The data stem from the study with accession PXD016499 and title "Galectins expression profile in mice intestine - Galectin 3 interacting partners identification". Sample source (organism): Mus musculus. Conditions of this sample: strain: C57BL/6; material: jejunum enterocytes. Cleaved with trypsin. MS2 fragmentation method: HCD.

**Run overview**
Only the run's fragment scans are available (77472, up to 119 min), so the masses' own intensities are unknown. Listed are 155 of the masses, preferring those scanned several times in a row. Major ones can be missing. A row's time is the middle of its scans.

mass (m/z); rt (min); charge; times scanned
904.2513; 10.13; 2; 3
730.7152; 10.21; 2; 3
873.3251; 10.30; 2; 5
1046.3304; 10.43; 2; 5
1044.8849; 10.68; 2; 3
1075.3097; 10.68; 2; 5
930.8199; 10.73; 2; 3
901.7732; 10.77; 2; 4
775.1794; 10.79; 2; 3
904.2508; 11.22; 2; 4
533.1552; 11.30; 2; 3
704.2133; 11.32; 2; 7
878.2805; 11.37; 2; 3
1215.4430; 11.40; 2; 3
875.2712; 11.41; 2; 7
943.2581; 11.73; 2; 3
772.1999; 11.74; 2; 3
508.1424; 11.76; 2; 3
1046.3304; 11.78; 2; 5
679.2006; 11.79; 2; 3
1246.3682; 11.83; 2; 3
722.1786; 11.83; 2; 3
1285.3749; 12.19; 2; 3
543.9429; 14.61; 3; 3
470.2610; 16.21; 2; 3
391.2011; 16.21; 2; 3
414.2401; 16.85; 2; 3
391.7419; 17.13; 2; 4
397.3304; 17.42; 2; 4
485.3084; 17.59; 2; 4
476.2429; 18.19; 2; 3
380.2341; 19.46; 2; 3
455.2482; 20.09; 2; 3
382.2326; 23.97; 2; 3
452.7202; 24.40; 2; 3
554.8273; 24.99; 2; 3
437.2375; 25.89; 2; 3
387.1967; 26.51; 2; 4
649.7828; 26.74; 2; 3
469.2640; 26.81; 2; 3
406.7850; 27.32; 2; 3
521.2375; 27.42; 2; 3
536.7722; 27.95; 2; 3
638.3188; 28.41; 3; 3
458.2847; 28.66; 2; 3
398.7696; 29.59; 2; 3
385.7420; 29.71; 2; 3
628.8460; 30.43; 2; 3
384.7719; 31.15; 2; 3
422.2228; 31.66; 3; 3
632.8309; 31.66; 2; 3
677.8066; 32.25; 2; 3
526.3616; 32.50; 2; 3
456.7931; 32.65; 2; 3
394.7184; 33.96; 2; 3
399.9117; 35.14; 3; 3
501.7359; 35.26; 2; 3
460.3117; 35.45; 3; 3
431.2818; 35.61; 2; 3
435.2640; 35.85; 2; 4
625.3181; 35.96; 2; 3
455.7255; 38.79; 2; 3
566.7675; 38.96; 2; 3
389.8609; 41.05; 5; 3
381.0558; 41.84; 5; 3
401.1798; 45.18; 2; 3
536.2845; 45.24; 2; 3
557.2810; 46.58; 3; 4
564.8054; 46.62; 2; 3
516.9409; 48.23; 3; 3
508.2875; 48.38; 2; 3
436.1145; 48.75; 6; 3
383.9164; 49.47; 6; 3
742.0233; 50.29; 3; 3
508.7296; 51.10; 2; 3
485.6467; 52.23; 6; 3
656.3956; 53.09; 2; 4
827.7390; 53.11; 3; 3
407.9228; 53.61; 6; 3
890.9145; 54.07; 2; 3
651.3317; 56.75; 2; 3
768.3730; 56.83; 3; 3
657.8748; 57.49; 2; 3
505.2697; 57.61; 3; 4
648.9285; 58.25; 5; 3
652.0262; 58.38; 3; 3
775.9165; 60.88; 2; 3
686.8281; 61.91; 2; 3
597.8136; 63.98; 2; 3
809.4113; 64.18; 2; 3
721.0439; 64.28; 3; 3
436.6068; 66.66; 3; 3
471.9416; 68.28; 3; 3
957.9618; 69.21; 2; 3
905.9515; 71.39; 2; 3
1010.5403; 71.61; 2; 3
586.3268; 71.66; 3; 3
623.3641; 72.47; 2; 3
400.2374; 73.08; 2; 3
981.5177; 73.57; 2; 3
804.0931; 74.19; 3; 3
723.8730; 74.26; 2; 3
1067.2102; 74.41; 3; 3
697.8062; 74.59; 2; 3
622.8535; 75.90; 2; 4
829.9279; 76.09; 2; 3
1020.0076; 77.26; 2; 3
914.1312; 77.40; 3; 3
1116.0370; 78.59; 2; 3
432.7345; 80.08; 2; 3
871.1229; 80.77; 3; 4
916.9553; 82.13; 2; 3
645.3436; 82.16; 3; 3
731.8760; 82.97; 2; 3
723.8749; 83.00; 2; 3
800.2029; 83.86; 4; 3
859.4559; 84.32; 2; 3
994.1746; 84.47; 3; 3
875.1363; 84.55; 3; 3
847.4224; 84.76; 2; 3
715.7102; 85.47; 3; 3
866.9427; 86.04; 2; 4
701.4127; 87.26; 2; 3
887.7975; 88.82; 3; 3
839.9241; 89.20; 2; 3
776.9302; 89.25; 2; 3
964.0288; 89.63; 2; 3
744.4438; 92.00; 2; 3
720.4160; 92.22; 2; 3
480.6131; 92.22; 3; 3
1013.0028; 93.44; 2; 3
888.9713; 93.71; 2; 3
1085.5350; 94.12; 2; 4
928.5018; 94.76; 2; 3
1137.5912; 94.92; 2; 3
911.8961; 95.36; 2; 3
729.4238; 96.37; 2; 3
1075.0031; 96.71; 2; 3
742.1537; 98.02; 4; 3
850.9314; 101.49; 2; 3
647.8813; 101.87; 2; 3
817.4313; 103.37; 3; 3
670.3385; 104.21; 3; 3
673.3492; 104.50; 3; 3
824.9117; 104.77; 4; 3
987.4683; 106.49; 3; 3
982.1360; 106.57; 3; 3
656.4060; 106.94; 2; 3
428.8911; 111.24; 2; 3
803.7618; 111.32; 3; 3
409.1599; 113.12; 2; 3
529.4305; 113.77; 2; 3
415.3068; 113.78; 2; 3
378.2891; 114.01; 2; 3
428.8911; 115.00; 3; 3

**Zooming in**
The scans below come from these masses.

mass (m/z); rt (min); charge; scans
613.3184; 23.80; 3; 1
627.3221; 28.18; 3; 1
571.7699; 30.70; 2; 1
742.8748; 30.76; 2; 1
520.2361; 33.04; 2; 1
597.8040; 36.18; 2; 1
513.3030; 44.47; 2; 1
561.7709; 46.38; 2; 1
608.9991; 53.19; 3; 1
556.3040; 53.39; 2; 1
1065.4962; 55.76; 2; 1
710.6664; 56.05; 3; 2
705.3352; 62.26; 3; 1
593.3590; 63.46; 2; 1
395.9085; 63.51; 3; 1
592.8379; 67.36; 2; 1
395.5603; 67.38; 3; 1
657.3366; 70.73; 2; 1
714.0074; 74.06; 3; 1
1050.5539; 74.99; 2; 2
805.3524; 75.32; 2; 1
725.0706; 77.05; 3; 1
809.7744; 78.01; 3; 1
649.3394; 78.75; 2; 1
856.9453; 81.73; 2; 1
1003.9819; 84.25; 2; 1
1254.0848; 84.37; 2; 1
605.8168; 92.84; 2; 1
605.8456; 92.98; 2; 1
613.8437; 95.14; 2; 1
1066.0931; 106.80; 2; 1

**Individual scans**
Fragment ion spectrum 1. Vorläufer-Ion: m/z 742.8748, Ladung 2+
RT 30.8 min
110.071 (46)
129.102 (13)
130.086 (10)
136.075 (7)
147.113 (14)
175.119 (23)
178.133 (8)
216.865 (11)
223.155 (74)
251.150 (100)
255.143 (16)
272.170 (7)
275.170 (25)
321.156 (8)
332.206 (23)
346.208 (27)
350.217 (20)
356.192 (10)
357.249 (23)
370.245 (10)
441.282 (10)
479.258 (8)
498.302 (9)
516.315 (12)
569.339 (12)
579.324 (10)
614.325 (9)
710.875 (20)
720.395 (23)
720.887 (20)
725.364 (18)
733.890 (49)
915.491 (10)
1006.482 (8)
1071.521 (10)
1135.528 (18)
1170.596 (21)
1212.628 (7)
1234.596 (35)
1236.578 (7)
Peptide call: HLVESTNEM[Oxidation]APLK - 0.90
Assignments:
- 147.11: y1
- 357.25: y3
- 1006.48: y9
- 1135.53: y10
- 1234.60: y11
- 251.15: b2
- 350.22: b3
- 479.26: b4
- 129.10: y1-H2O
- 130.09: y1-NH3
- 1170.60: y11-CH4SO
- 332.21: b3-H2O
- 223.16: a2
- 710.88: parent-CH4SO++
- 110.07: immonium H

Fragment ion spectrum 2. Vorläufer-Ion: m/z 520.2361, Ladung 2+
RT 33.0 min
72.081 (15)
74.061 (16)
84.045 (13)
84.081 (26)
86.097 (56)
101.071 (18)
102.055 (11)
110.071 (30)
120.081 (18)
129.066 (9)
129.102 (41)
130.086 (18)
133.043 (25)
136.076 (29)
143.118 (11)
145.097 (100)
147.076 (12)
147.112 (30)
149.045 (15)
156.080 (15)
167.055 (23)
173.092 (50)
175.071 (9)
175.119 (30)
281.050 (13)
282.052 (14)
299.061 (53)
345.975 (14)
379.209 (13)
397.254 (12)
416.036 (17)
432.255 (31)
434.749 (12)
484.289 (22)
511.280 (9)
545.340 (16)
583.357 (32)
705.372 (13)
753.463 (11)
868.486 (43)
Peptide call: SSC[Carbamidomethyl]C[Carbamidomethyl]LGLSR - 0.99
Assignments:
- 175.12: y1
- 432.26: y4
- 545.34: y5
- 705.37: y6
- 175.07: b2
- 147.08: a2
- 86.10: immonium L/I
- 133.04: immonium C(cam)
Likely co-fragmented peptide: TADGIVSHLK (2+), giving y1 147.11, b2 173.09, y3 397.25, y4 484.29, y5 583.36, y7 753.46, y8 868.49

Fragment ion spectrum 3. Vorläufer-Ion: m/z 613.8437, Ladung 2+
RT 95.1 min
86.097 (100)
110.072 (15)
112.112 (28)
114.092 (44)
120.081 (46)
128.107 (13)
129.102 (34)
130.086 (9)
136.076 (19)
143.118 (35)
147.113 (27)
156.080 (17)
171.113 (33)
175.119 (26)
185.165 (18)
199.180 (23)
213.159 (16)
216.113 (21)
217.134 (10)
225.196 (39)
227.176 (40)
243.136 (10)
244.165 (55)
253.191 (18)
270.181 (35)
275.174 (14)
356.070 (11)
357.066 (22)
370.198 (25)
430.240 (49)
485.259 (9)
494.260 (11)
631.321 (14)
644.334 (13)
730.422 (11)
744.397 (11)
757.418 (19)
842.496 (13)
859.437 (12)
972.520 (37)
Peptide call: [Acetyl]-VLDLLHEAFK - 0.80
Assignments:
- 147.11: y1
- 494.26: y4
- 631.32: y5
- 744.40: y6
- 972.52: y8
- 370.20: b3
- 129.10: y1-H2O
- 130.09: y1-NH3
- 114.09: a1
- 227.18: a2
- 86.10: immonium L/I
- 110.07: immonium H
- 120.08: immonium F

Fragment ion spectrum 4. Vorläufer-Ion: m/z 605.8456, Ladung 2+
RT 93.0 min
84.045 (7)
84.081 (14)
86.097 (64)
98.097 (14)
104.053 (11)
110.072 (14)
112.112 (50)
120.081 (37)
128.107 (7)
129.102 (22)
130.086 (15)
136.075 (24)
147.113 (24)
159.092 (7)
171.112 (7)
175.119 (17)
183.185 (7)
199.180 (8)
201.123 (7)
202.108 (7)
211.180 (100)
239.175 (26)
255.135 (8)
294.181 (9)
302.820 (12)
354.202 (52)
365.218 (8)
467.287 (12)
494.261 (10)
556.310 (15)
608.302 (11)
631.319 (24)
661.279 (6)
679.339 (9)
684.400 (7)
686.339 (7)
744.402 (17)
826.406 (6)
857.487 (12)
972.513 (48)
Peptide call: [Delta:H(2)C(2)]-VLDLLHEAFK - 0.65
Assignments:
- 147.11: y1
- 294.18: y2
- 365.22: y3
- 494.26: y4
- 631.32: y5
- 744.40: y6
- 857.49: y7
- 972.51: y8
- 239.18: b2
- 354.20: b3
- 467.29: b4
- 129.10: y1-H2O
- 130.09: y1-NH3
- 98.10: a1
- 211.18: a2
- 84.05: immonium E-H2O
- 84.08: immonium K-NH3
- 86.10: immonium L/I
- 110.07: immonium H
- 120.08: immonium F

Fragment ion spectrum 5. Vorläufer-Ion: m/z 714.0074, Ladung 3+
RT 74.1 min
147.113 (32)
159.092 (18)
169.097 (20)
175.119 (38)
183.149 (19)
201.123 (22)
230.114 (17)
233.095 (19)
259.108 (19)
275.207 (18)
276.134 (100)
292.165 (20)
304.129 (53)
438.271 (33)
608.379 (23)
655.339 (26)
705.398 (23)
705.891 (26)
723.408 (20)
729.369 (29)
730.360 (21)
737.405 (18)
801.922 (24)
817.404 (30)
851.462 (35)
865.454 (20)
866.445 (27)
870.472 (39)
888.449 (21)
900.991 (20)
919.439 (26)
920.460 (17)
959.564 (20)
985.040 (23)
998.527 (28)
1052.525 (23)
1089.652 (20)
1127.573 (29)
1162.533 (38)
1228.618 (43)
Peptide call: [Delta:H(2)C(2)]-NYFTMTQTEQFDAVYKK - 0.85
Assignments:
- 147.11: y1
- 275.21: y2
- 438.27: y3
- 608.38: y5
- 723.41: y6
- 870.47: y7
- 998.53: y8
- 1127.57: y9
- 1228.62: y10
- 729.37: y12++
- 304.13: b2
- 705.40: y6-H2O
- 276.13: a2
- 230.11: TQ internal
- 233.10: TM internal
- 292.17: YK internal

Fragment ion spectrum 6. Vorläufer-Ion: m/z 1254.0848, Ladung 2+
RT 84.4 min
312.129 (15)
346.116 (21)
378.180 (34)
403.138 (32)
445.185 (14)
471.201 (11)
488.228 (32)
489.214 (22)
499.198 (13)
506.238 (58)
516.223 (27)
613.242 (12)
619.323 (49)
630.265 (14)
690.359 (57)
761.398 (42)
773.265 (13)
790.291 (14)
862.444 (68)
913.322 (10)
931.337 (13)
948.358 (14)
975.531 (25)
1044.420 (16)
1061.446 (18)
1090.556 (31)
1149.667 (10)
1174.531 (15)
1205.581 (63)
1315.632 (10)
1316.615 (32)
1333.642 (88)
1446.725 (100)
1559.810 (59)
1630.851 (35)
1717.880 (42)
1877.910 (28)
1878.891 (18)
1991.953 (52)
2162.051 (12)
Peptide call: NAC[Carbamidomethyl]GINC[Carbamidomethyl]SALLQDDITAAIQC[Carbamidomethyl]AK - 0.99
Assignments:
- 378.18: y3
- 506.24: y4
- 619.32: y5
- 690.36: y6
- 761.40: y7
- 862.44: y8
- 975.53: y9
- 1090.56: y10
- 1205.58: y11
- 1333.64: y12
- 1446.73: y13
- 1559.81: y14
- 1630.85: y15
- 1717.88: y16
- 1877.91: y17
- 1991.95: y18
- 2162.05: y20
- 346.12: b3
- 403.14: b4
- 516.22: b5
- 630.27: b6
- 790.29: b7
- 948.36: b9
- 1061.45: b10
- 1174.53: b11
- 488.23: y4-H2O
- 489.21: y4-NH3
- 1315.63: y12-H2O
- 1316.62: y12-NH3
- 499.20: b5-NH3
- 613.24: b6-NH3
- 773.27: b7-NH3
- 931.34: b9-NH3
- 1044.42: b10-NH3
- 445.19: C[Carbamidomethyl]GIN internal

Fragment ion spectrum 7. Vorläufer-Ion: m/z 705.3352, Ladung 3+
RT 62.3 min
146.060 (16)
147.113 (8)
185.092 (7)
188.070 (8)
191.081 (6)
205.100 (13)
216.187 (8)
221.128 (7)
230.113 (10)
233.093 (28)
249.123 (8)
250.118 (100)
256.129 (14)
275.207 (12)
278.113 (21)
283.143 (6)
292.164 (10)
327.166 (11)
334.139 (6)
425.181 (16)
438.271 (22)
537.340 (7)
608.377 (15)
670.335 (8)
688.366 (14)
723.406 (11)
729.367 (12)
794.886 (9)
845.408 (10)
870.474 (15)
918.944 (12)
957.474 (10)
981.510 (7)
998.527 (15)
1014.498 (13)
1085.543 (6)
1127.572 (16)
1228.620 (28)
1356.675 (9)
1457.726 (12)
Against scan 5, the neutral mass is about 26.02 Da lighter. Recurring here: that scan's y3, y5, y6, y7, y8, y9, y10 and y12++. Moved by the same mass: scan 5's b2 to 278.11.
Peptide call: NYFTMTQTEQFDAVYKK - 0.99
Assignments:
- 147.11: y1
- 275.21: y2
- 438.27: y3
- 537.34: y4
- 608.38: y5
- 723.41: y6
- 870.47: y7
- 998.53: y8
- 1127.57: y9
- 1228.62: y10
- 1356.68: y11
- 1457.73: y12
- 729.37: y12++
- 794.89: y13++
- 845.41: y14++
- 918.94: y15++
- 278.11: b2
- 425.18: b3
- 981.51: y8-NH3
- 670.34: y11-NH3++
- 250.12: a2
- 205.10: TM-CO internal
- 221.13: FT-CO internal
- 230.11: TQ internal
- 233.09: TM internal
- 249.12: FT internal
- 292.16: YK internal
- 334.14: FDA internal

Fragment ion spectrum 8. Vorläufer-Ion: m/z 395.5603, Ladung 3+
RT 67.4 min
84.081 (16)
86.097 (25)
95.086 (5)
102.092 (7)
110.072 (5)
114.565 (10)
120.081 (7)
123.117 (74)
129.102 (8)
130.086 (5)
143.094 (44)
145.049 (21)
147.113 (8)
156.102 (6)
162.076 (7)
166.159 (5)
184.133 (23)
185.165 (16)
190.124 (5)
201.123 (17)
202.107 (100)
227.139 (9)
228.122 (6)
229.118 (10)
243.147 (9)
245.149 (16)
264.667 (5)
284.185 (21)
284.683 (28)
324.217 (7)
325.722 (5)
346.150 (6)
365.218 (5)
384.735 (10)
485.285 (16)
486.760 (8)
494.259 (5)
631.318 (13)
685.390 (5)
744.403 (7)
Peptide call: VLDLLHEAFK - 0.99
Assignments:
- 147.11: y1
- 365.22: y3
- 494.26: y4
- 631.32: y5
- 744.40: y6
- 486.76: y8++
- 129.10: y1-H2O
- 130.09: y1-NH3
- 185.17: a2
- 84.08: immonium K-NH3
- 86.10: immonium L/I
- 110.07: immonium H
- 120.08: immonium F

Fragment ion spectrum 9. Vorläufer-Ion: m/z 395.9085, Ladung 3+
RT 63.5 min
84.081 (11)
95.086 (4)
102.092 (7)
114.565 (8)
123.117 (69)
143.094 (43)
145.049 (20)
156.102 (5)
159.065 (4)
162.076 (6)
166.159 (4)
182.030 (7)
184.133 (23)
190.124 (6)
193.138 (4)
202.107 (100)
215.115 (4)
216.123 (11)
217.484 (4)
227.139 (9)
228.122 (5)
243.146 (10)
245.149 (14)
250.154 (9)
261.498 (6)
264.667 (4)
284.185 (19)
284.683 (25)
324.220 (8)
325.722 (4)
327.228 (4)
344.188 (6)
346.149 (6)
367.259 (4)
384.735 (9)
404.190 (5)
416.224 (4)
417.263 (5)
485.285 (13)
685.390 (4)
Peptide call: FRLPLEAALR - 0.60
Assignments:
- 417.26: b3

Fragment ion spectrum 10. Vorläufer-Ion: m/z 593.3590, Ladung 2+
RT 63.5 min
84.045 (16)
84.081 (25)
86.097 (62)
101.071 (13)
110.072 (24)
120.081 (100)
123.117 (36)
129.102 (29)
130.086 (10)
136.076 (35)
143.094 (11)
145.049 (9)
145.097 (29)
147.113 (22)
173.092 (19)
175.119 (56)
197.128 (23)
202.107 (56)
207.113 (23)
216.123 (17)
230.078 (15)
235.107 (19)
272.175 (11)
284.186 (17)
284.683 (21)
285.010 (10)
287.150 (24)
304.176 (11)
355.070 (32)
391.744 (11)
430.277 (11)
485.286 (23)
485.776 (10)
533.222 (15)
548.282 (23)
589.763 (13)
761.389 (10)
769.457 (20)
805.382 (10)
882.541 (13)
Peptide call: FRLPLEAALR - 0.90
Assignments:
- 175.12: y1
- 430.28: y4
- 769.46: y7
- 882.54: y8
- 304.18: b2
- 287.15: b2-NH3
- 84.05: immonium E-H2O
- 86.10: immonium L/I
- 120.08: immonium F

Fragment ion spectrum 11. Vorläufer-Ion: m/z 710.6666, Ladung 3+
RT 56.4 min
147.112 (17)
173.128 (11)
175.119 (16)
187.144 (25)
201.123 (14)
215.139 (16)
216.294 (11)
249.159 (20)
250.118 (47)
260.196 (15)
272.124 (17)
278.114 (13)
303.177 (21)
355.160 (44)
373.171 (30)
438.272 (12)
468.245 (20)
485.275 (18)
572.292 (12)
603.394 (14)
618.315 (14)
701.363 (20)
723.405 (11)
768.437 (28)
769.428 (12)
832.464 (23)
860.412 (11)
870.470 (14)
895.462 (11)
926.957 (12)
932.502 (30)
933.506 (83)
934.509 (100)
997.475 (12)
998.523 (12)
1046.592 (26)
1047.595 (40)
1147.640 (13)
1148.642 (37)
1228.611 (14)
Compared with scan 7, the neutral mass is about 15.99 Da heavier. The peaks in common include scan 7's b2, y1, y3, y6, y7, y8 and y10. Moved by the same mass, divided by the ion's charge: that scan's y15++ to 926.96.
Peptide call: NYFTM[Oxidation]TQTEQFDAVYKK - 0.90
Assignments:
- 147.11: y1
- 438.27: y3
- 723.41: y6
- 870.47: y7
- 998.52: y8
- 1228.61: y10
- 926.96: y15++
- 278.11: b2
- 250.12: a2

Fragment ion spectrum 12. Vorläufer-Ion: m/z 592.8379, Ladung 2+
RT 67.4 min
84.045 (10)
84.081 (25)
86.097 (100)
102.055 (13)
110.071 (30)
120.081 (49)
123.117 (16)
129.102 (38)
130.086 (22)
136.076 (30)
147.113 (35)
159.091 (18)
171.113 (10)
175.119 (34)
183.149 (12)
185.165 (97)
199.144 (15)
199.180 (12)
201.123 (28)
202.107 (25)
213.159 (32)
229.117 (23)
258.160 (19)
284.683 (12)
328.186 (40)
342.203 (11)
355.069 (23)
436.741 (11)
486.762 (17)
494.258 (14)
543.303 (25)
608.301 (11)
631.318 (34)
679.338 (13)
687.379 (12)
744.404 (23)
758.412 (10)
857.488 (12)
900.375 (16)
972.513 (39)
Same neutral mass as scan 8, in a different charge state and at about the same time. The peaks in common include scan 8's y1, y4, y5, y6 and y8++.
Peptide call: VLDLLHEAFK - 0.99
Assignments:
- 147.11: y1
- 494.26: y4
- 631.32: y5
- 744.40: y6
- 857.49: y7
- 972.51: y8
- 486.76: y8++
- 543.30: y9++
- 213.16: b2
- 328.19: b3
- 129.10: y1-H2O
- 130.09: y1-NH3
- 185.17: a2
- 201.12: LD-CO internal
- 229.12: LD internal
- 342.20: LDL internal
- 84.05: immonium E-H2O
- 84.08: immonium K-NH3
- 86.10: immonium L/I
- 102.06: immonium E
- 110.07: immonium H
- 120.08: immonium F

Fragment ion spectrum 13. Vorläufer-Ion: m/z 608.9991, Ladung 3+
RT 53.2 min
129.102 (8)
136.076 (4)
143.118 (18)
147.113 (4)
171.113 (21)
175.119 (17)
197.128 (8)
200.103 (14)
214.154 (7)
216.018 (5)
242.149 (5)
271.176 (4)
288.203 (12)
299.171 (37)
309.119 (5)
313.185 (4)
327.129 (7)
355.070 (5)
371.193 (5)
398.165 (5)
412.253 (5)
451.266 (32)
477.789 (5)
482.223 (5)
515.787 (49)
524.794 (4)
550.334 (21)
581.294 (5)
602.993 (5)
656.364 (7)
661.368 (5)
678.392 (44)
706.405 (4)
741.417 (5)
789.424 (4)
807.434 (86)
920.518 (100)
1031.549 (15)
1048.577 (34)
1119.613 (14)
Peptide call: QSQAVIEDARLPLEQK - 0.90
Assignments:
- 147.11: y1
- 477.79: y8++
- 656.36: y11++
- 741.42: y13++
- 129.10: y1-H2O
- 299.17: y5-NH3++
- 327.13: b3-NH3
- 398.17: b4-NH3
- 602.99: parent-H2O+++
Likely co-fragmented peptide: VAQLEQVYIR (2+), giving b2 171.11, y1 175.12, y2 288.20, b4 412.25, y3 451.27, y4 550.33, y5 678.39, y6 807.43, y7 920.52, y8 1048.58, y9 1119.61

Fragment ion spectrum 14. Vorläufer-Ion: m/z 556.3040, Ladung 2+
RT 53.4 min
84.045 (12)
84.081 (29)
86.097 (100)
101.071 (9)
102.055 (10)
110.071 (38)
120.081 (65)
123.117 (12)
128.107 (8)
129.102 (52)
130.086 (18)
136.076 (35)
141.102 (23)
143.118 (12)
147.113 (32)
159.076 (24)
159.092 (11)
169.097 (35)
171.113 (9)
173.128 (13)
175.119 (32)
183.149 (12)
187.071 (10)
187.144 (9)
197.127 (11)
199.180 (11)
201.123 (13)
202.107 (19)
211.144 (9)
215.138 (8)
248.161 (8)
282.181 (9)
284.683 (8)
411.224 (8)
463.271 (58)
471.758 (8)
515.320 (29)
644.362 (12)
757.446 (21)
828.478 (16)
Peptide call: DAPALEPLGTK - 0.99
Assignments:
- 147.11: y1
- 248.16: y2
- 515.32: y5
- 644.36: y6
- 757.45: y7
- 828.48: y8
- 463.27: y9++
- 187.07: b2
- 129.10: y1-H2O
- 130.09: y1-NH3
- 159.08: a2
- 282.18: PAL internal
- 411.22: PALE internal
- 84.05: immonium E-H2O
- 84.08: immonium K-NH3
- 86.10: immonium L/I
- 102.06: immonium E

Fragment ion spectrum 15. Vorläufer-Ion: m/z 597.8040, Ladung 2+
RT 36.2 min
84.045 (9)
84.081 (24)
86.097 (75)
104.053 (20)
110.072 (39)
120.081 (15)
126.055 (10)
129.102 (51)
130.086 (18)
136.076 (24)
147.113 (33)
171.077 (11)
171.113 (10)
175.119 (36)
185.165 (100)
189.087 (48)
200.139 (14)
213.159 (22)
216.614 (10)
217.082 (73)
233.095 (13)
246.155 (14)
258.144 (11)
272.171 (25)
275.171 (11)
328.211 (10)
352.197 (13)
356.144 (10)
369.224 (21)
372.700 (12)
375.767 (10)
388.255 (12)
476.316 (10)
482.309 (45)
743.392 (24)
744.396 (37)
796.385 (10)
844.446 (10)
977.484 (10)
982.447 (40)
Peptide call: VIGEDGQSVYK - 0.90
Assignments:
- 147.11: y1
- 796.39: y7
- 982.45: y9
- 213.16: b2
- 129.10: y1-H2O
- 130.09: y1-NH3
- 185.17: a2
- 84.05: immonium E-H2O
- 84.08: immonium K-NH3
- 86.10: immonium L/I
- 136.08: immonium Y

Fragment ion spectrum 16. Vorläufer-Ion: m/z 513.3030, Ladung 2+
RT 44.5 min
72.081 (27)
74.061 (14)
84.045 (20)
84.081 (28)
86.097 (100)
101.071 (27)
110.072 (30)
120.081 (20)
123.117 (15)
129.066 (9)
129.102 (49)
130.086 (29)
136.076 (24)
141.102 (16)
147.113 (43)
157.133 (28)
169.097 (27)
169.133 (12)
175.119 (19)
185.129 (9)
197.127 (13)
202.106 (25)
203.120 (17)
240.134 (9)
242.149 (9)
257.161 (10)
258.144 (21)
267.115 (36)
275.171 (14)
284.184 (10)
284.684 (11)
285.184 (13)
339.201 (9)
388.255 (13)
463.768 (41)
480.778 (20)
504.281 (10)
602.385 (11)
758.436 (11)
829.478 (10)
Peptide call: VPALEGAQLK - 0.55; alternatively VPALEGALQK - 0.40
The order of two neighbouring residues is in doubt.
Assignments, taking the likeliest candidate:
- 147.11: y1
- 388.26: y3
- 758.44: y7
- 829.48: y8
- 463.77: y9++
- 197.13: b2
- 129.10: y1-H2O
- 130.09: y1-NH3
- 169.13: a2
- 72.08: immonium V
- 84.05: immonium E-H2O
- 84.08: immonium K-NH3
- 86.10: immonium L/I
- 101.07: immonium Q

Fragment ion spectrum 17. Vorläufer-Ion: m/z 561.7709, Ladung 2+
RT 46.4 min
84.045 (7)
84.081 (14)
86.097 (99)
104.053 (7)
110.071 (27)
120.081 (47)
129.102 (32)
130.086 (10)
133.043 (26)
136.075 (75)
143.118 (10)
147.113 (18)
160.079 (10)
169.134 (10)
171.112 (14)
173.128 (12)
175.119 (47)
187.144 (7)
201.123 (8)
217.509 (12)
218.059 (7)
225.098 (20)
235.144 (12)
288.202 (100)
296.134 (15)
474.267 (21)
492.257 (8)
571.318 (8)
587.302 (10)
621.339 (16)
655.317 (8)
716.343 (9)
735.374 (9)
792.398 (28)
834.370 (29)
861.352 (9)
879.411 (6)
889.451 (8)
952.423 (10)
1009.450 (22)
Peptide call: IGC[Carbamidomethyl]GNFGELR - 0.99
Assignments:
- 175.12: y1
- 288.20: y2
- 474.27: y4
- 621.34: y5
- 735.37: y6
- 792.40: y7
- 952.42: y8
- 1009.45: y9
- 171.11: b2
- 143.12: a2
- 218.06: GC[Carbamidomethyl] internal
- 84.05: immonium E-H2O
- 86.10: immonium L/I
- 120.08: immonium F
- 133.04: immonium C(cam)

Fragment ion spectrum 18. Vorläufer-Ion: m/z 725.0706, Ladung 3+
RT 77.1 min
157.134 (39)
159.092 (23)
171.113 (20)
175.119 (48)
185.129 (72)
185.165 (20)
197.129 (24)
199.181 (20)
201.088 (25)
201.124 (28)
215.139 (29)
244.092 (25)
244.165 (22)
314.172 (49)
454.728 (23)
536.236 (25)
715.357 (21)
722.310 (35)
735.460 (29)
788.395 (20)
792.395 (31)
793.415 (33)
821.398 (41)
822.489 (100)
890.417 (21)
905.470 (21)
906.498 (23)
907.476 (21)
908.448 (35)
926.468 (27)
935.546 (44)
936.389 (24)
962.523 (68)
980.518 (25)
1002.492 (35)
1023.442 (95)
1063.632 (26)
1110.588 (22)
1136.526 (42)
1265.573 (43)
Peptide call: ETVHSVSVSLAQLSATIFRK - 0.60
Assignments:
- 735.46: y6
- 822.49: y7
- 1063.63: y9
- 926.47: b9
- 1110.59: b11
- 908.45: b9-H2O
- 454.73: b9-H2O++

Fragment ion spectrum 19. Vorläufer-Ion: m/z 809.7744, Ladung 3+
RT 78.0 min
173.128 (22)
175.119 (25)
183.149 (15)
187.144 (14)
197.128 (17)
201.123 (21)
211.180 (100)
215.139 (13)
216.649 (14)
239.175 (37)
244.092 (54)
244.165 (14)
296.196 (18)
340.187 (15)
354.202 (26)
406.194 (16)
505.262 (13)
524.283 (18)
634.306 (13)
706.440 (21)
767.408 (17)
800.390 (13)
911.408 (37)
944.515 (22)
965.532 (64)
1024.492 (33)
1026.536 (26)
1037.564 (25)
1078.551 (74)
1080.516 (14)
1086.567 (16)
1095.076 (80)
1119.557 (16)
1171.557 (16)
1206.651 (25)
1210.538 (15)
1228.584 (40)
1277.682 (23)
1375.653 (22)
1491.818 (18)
Peptide call: [Delta:H(2)C(2)]-VLDGSPIEVTLAKPVDKDSYVR - 0.75
Assignments:
- 175.12: y1
- 524.28: y4
- 767.41: y6
- 1078.55: y9
- 1206.65: y10
- 1277.68: y11
- 1491.82: y13
- 965.53: y17++
- 1095.08: y20++
- 239.18: b2
- 354.20: b3
- 1037.56: b10
- 1086.57: y20-NH3++
- 211.18: a2
- 173.13: VT-CO internal
- 187.14: TL-CO internal
- 197.13: PV internal
- 201.12: VT internal
- 215.14: TL internal
- 340.19: PIE internal

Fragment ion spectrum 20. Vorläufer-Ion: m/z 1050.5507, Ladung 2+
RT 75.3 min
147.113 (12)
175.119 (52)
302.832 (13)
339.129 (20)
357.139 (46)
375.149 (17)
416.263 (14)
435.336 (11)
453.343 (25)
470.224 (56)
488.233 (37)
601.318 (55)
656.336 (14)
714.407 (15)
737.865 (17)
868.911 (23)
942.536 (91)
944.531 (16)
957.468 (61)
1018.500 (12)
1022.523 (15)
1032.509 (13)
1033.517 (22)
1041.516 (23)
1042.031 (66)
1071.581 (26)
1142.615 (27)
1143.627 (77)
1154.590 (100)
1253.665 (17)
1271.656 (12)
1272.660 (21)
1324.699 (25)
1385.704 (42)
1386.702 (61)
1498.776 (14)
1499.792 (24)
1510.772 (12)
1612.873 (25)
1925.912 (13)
Peptide call: RQLEESVDSLGEELVQLR - 0.60
Assignments:
- 175.12: y1
- 416.26: y3
- 1143.63: y10
- 656.34: b5
- 957.47: b8
- 1042.03: parent-NH3++

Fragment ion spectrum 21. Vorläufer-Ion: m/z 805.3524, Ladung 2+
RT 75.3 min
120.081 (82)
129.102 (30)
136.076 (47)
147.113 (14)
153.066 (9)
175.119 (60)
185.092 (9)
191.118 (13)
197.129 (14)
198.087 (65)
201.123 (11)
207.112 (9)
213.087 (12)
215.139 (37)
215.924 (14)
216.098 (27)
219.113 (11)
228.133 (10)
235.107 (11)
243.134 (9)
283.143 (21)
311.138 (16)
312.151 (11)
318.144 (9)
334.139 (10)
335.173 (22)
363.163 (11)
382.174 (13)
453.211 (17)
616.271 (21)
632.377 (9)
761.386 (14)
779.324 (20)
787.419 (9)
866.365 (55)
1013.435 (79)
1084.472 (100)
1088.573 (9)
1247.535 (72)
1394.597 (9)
Peptide call: GSAFYAFSYYYDR - 0.99
Assignments:
- 175.12: y1
- 453.21: y3
- 616.27: y4
- 866.37: y6
- 1013.44: y7
- 1084.47: y8
- 1247.54: y9
- 1394.60: y10
- 216.10: b3
- 363.16: b4
- 198.09: b3-H2O
- 335.17: a4
- 191.12: AF-CO internal
- 207.11: YA-CO internal
- 219.11: AF internal
- 235.11: YA internal
- 283.14: FY-CO internal
- 311.14: FY internal
- 382.17: AFY internal
- 120.08: immonium F
- 136.08: immonium Y

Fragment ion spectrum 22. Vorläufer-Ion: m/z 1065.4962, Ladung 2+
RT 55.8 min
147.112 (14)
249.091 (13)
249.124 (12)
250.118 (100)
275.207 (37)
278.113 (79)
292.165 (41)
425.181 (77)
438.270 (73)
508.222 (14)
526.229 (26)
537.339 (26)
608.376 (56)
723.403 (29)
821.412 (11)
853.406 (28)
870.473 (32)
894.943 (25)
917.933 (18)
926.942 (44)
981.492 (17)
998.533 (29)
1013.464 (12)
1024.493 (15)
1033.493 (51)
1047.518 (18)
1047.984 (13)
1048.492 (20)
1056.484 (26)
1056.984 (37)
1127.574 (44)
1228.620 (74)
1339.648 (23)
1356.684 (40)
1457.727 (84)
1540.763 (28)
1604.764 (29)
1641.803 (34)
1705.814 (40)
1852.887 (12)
Same neutral mass as scan 11, at another charge. The peaks in common include that scan's b2, y1, y3, y6, y7, y8, y10 and y15++.
Peptide call: NYFTM[Oxidation]TQTEQFDAVYKK - 0.99
Assignments:
- 147.11: y1
- 275.21: y2
- 438.27: y3
- 537.34: y4
- 608.38: y5
- 723.40: y6
- 870.47: y7
- 998.53: y8
- 1127.57: y9
- 1228.62: y10
- 1356.68: y11
- 1457.73: y12
- 1604.76: y13
- 1705.81: y14
- 853.41: y14++
- 1852.89: y15
- 926.94: y15++
- 278.11: b2
- 425.18: b3
- 526.23: b4
- 1339.65: y11-NH3
- 1540.76: y13-CH4SO
- 1641.80: y14-CH4SO
- 821.41: y14-CH4SO++
- 894.94: y15-CH4SO++
- 917.93: y15-H2O++
- 508.22: b4-H2O
- 250.12: a2
- 1033.49: parent-CH4SO++
- 1056.48: parent-H2O++
- 1056.98: parent-NH3++
- 249.09: TM[Oxidation] internal
- 249.12: FT internal
- 292.17: YK internal

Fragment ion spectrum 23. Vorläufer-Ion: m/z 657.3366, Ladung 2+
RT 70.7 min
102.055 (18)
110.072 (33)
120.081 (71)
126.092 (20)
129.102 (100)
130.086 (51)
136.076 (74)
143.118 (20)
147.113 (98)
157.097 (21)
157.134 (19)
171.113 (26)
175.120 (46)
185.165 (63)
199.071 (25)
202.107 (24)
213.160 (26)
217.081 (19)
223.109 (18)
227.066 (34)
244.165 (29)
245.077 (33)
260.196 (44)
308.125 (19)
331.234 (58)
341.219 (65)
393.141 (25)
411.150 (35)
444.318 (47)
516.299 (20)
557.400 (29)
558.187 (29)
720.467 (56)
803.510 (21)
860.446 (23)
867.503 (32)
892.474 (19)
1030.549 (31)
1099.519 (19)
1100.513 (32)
Peptide call: EDTTM[Oxidation]YLLALK - 0.99
Assignments:
- 147.11: y1
- 260.20: y2
- 331.23: y3
- 444.32: y4
- 557.40: y5
- 720.47: y6
- 867.50: y7
- 245.08: b2
- 129.10: y1-H2O
- 130.09: y1-NH3
- 227.07: b2-H2O
- 102.06: a1
- 217.08: a2
- 136.08: immonium Y

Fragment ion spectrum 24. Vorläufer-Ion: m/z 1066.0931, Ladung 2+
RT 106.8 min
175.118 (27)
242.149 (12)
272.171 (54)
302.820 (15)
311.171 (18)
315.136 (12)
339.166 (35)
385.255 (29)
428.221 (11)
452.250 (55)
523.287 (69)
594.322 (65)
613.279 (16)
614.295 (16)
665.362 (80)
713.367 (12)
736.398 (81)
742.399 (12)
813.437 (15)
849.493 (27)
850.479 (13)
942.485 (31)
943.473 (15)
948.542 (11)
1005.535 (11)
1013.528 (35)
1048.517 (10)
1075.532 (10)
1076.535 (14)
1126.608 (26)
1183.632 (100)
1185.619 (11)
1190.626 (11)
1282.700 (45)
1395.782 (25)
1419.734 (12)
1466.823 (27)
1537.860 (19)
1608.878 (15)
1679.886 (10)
Peptide call: [Gln->pyro-Glu]-QAGVLAAAALVGLAEAEEVLPR - 0.99
Assignments:
- 175.12: y1
- 272.17: y2
- 385.26: y3
- 742.40: y6
- 813.44: y7
- 942.49: y8
- 1013.53: y9
- 1126.61: y10
- 1183.63: y11
- 1282.70: y12
- 1395.78: y13
- 1466.82: y14
- 1537.86: y15
- 1608.88: y16
- 339.17: b4
- 452.25: b5
- 523.29: b6
- 594.32: b7
- 665.36: b8
- 736.40: b9
- 948.54: b11
- 311.17: a4
- 242.15: GLA internal

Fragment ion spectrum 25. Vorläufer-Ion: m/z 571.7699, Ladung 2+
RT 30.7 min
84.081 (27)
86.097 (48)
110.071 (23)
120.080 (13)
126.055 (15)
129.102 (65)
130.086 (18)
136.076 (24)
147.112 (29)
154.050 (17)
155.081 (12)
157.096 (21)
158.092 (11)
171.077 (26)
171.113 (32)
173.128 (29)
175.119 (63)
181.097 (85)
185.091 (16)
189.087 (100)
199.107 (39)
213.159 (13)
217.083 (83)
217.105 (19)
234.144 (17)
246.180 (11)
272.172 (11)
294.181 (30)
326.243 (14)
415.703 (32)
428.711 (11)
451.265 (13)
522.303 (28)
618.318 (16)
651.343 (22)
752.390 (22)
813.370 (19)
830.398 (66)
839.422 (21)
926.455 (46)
Peptide call: SESSTEAYIR - 0.99
Assignments:
- 175.12: y1
- 451.27: y3
- 522.30: y4
- 651.34: y5
- 752.39: y6
- 839.42: y7
- 926.46: y8
- 217.08: b2
- 158.09: y1-NH3
- 189.09: a2
- 86.10: immonium L/I
- 136.08: immonium Y

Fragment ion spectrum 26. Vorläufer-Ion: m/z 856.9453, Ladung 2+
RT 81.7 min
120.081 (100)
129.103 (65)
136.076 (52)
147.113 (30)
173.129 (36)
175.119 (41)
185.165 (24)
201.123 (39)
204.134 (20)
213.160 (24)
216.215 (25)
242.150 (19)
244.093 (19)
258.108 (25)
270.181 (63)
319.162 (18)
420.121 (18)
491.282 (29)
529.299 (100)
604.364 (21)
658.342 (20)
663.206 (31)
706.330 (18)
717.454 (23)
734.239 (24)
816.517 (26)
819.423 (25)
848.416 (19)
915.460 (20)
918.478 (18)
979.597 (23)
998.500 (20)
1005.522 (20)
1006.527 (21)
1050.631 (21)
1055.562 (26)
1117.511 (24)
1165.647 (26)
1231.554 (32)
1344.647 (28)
Peptide call: VGIVLNSDWAEPLDGK - 0.99
Assignments:
- 147.11: y1
- 204.13: y2
- 319.16: y3
- 529.30: y5
- 658.34: y6
- 915.46: y8
- 1117.51: y10
- 1231.55: y11
- 1344.65: y12
- 270.18: b3
- 1055.56: b10
- 129.10: a2

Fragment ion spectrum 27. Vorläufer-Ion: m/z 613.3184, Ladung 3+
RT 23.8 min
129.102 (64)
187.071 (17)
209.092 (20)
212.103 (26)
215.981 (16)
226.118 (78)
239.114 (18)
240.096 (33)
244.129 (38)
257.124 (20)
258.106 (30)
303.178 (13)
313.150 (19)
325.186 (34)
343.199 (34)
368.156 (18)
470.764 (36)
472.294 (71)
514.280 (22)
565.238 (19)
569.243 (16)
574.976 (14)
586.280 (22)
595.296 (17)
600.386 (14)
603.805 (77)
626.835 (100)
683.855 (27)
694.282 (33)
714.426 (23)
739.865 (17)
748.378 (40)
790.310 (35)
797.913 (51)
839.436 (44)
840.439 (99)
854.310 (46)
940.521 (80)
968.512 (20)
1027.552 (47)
Peptide call: DKVENPQSPENKPLRS - 0.99
Assignments:
- 600.39: y5
- 714.43: y6
- 940.52: y8
- 470.76: y8++
- 1027.55: y9
- 514.28: y9++
- 626.84: y11++
- 683.86: y12++
- 748.38: y13++
- 797.91: y14++
- 574.98: y15+++
- 244.13: b2
- 343.20: b3
- 586.28: b5
- 739.87: y13-NH3++
- 226.12: b2-H2O
- 325.19: b3-H2O
- 212.10: NP internal
- 313.15: PQS internal
Likely co-fragmented peptide: EGALC[Carbamidomethyl]EENM[Oxidation]R (2+), giving b2 187.07, b3 258.11, y4 565.24, y5 694.28, y6 854.31

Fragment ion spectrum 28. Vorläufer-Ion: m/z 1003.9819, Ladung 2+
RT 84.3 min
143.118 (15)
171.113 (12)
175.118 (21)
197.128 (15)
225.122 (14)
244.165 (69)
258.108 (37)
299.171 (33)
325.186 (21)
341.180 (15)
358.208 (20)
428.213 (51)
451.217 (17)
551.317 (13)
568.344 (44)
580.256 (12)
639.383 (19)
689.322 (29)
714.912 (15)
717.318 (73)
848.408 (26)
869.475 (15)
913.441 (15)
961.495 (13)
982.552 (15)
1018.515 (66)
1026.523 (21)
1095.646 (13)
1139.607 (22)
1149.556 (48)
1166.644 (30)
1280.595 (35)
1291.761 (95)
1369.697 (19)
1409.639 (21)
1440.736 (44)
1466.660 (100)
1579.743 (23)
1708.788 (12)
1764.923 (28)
Peptide call: GIQEIGEMMGLNSTELER - 0.99
Assignments:
- 175.12: y1
- 848.41: y7
- 961.50: y8
- 1018.52: y9
- 1149.56: y10
- 1280.60: y11
- 1409.64: y12
- 1466.66: y13
- 1579.74: y14
- 1708.79: y15
- 171.11: b2
- 299.17: b3
- 428.21: b4
- 143.12: a2

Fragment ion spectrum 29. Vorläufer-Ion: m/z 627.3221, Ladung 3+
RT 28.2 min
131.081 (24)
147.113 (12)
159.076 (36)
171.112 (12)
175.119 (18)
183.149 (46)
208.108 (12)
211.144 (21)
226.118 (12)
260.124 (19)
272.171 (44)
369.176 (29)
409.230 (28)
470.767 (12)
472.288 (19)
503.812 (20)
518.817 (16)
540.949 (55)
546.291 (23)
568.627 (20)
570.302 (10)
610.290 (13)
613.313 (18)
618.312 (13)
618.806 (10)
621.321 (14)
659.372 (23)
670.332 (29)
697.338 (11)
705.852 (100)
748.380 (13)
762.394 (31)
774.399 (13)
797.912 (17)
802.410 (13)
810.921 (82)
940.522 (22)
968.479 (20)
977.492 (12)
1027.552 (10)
Peptide call: [Acetyl]-DKVENPQSPENKPLRS - 0.35
Assignments:
- 472.29: y4
- 940.52: y8
- 470.77: y8++
- 1027.55: y9
- 748.38: y13++
- 797.91: y14++
- 610.29: b5-H2O
- 621.32: parent-H2O+++

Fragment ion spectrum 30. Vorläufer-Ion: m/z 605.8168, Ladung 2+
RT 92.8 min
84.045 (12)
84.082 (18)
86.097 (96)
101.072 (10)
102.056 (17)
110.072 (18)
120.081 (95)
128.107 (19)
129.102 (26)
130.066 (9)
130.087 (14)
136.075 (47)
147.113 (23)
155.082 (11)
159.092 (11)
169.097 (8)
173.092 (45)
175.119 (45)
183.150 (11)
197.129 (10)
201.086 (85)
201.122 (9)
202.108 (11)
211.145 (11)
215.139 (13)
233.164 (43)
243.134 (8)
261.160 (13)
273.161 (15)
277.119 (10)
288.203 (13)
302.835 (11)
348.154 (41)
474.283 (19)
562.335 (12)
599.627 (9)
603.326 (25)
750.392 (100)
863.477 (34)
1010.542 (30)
Peptide call: AEFIFEWLR - 0.99
Assignments:
- 175.12: y1
- 288.20: y2
- 474.28: y3
- 603.33: y4
- 750.39: y5
- 863.48: y6
- 1010.54: y7
- 201.09: b2
- 348.15: b3
- 173.09: a2
- 233.16: FI-CO internal
- 261.16: FI internal
- 277.12: EF internal
- 84.05: immonium E-H2O
- 86.10: immonium L/I
- 102.06: immonium E
- 120.08: immonium F
- 159.09: immonium W

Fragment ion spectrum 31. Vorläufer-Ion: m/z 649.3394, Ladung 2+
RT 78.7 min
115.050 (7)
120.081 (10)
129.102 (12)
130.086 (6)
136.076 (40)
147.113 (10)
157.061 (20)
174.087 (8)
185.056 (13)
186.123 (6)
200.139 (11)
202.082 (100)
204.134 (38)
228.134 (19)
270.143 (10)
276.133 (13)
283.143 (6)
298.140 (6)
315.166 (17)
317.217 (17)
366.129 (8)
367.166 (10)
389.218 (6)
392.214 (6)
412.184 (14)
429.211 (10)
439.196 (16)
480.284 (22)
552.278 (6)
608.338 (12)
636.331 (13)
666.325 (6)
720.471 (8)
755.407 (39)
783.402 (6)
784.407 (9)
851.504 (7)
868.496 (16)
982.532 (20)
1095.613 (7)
Against scan 23, this peptide measures about 15.99 Da lighter. Recurring here: that scan's y1 and y6. Shifted by that mass: scan 23's y7 to 851.50.
Peptide call: EDTTMYLLALK - 0.90
Assignments:
- 147.11: y1
- 720.47: y6
- 851.50: y7
- 129.10: y1-H2O
- 130.09: y1-NH3
- 136.08: immonium Y
Likely co-fragmented peptide: SNLNIFQYIGK (2+), giving b2 202.08, y2 204.13, b3 315.17, y3 317.22, b4 429.21, y4 480.28, y5 608.34, y6 755.41, y7 868.50, y8 982.53, y9 1095.61

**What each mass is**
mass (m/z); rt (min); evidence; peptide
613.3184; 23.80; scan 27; DKVENPQSPENKPLRS
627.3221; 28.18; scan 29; [Acetyl]-DKVENPQSPENKPLRS (only a guess)
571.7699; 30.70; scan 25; SESSTEAYIR
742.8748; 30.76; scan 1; HLVESTNEM[Oxidation]APLK
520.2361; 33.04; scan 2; SSC[Carbamidomethyl]C[Carbamidomethyl]LGLSR
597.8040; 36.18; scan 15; VIGEDGQSVYK
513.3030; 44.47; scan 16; VPALEGAQLK (uncertain)
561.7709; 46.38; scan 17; IGC[Carbamidomethyl]GNFGELR
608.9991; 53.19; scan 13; QSQAVIEDARLPLEQK
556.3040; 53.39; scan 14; DAPALEPLGTK
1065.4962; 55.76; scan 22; NYFTM[Oxidation]TQTEQFDAVYKK
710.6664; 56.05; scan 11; NYFTM[Oxidation]TQTEQFDAVYKK
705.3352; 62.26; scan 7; NYFTMTQTEQFDAVYKK
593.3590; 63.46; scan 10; FRLPLEAALR
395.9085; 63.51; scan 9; FRLPLEAALR (uncertain)
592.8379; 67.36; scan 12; VLDLLHEAFK
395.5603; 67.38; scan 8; VLDLLHEAFK
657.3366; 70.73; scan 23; EDTTM[Oxidation]YLLALK
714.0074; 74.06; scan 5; [Delta:H(2)C(2)]-NYFTMTQTEQFDAVYKK
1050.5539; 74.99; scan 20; RQLEESVDSLGEELVQLR (uncertain)
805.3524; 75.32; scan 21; GSAFYAFSYYYDR
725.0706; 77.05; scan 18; ETVHSVSVSLAQLSATIFRK (uncertain)
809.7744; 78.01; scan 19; [Delta:H(2)C(2)]-VLDGSPIEVTLAKPVDKDSYVR (uncertain)
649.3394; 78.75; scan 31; EDTTMYLLALK
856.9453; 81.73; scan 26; VGIVLNSDWAEPLDGK
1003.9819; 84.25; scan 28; GIQEIGEMMGLNSTELER
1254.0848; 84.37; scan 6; NAC[Carbamidomethyl]GINC[Carbamidomethyl]SALLQDDITAAIQC[Carbamidomethyl]AK
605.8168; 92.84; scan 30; AEFIFEWLR
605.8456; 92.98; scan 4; [Delta:H(2)C(2)]-VLDLLHEAFK (uncertain)
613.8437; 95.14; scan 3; [Acetyl]-VLDLLHEAFK (uncertain)
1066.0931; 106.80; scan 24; [Gln->pyro-Glu]-QAGVLAAAALVGLAEAEEVLPR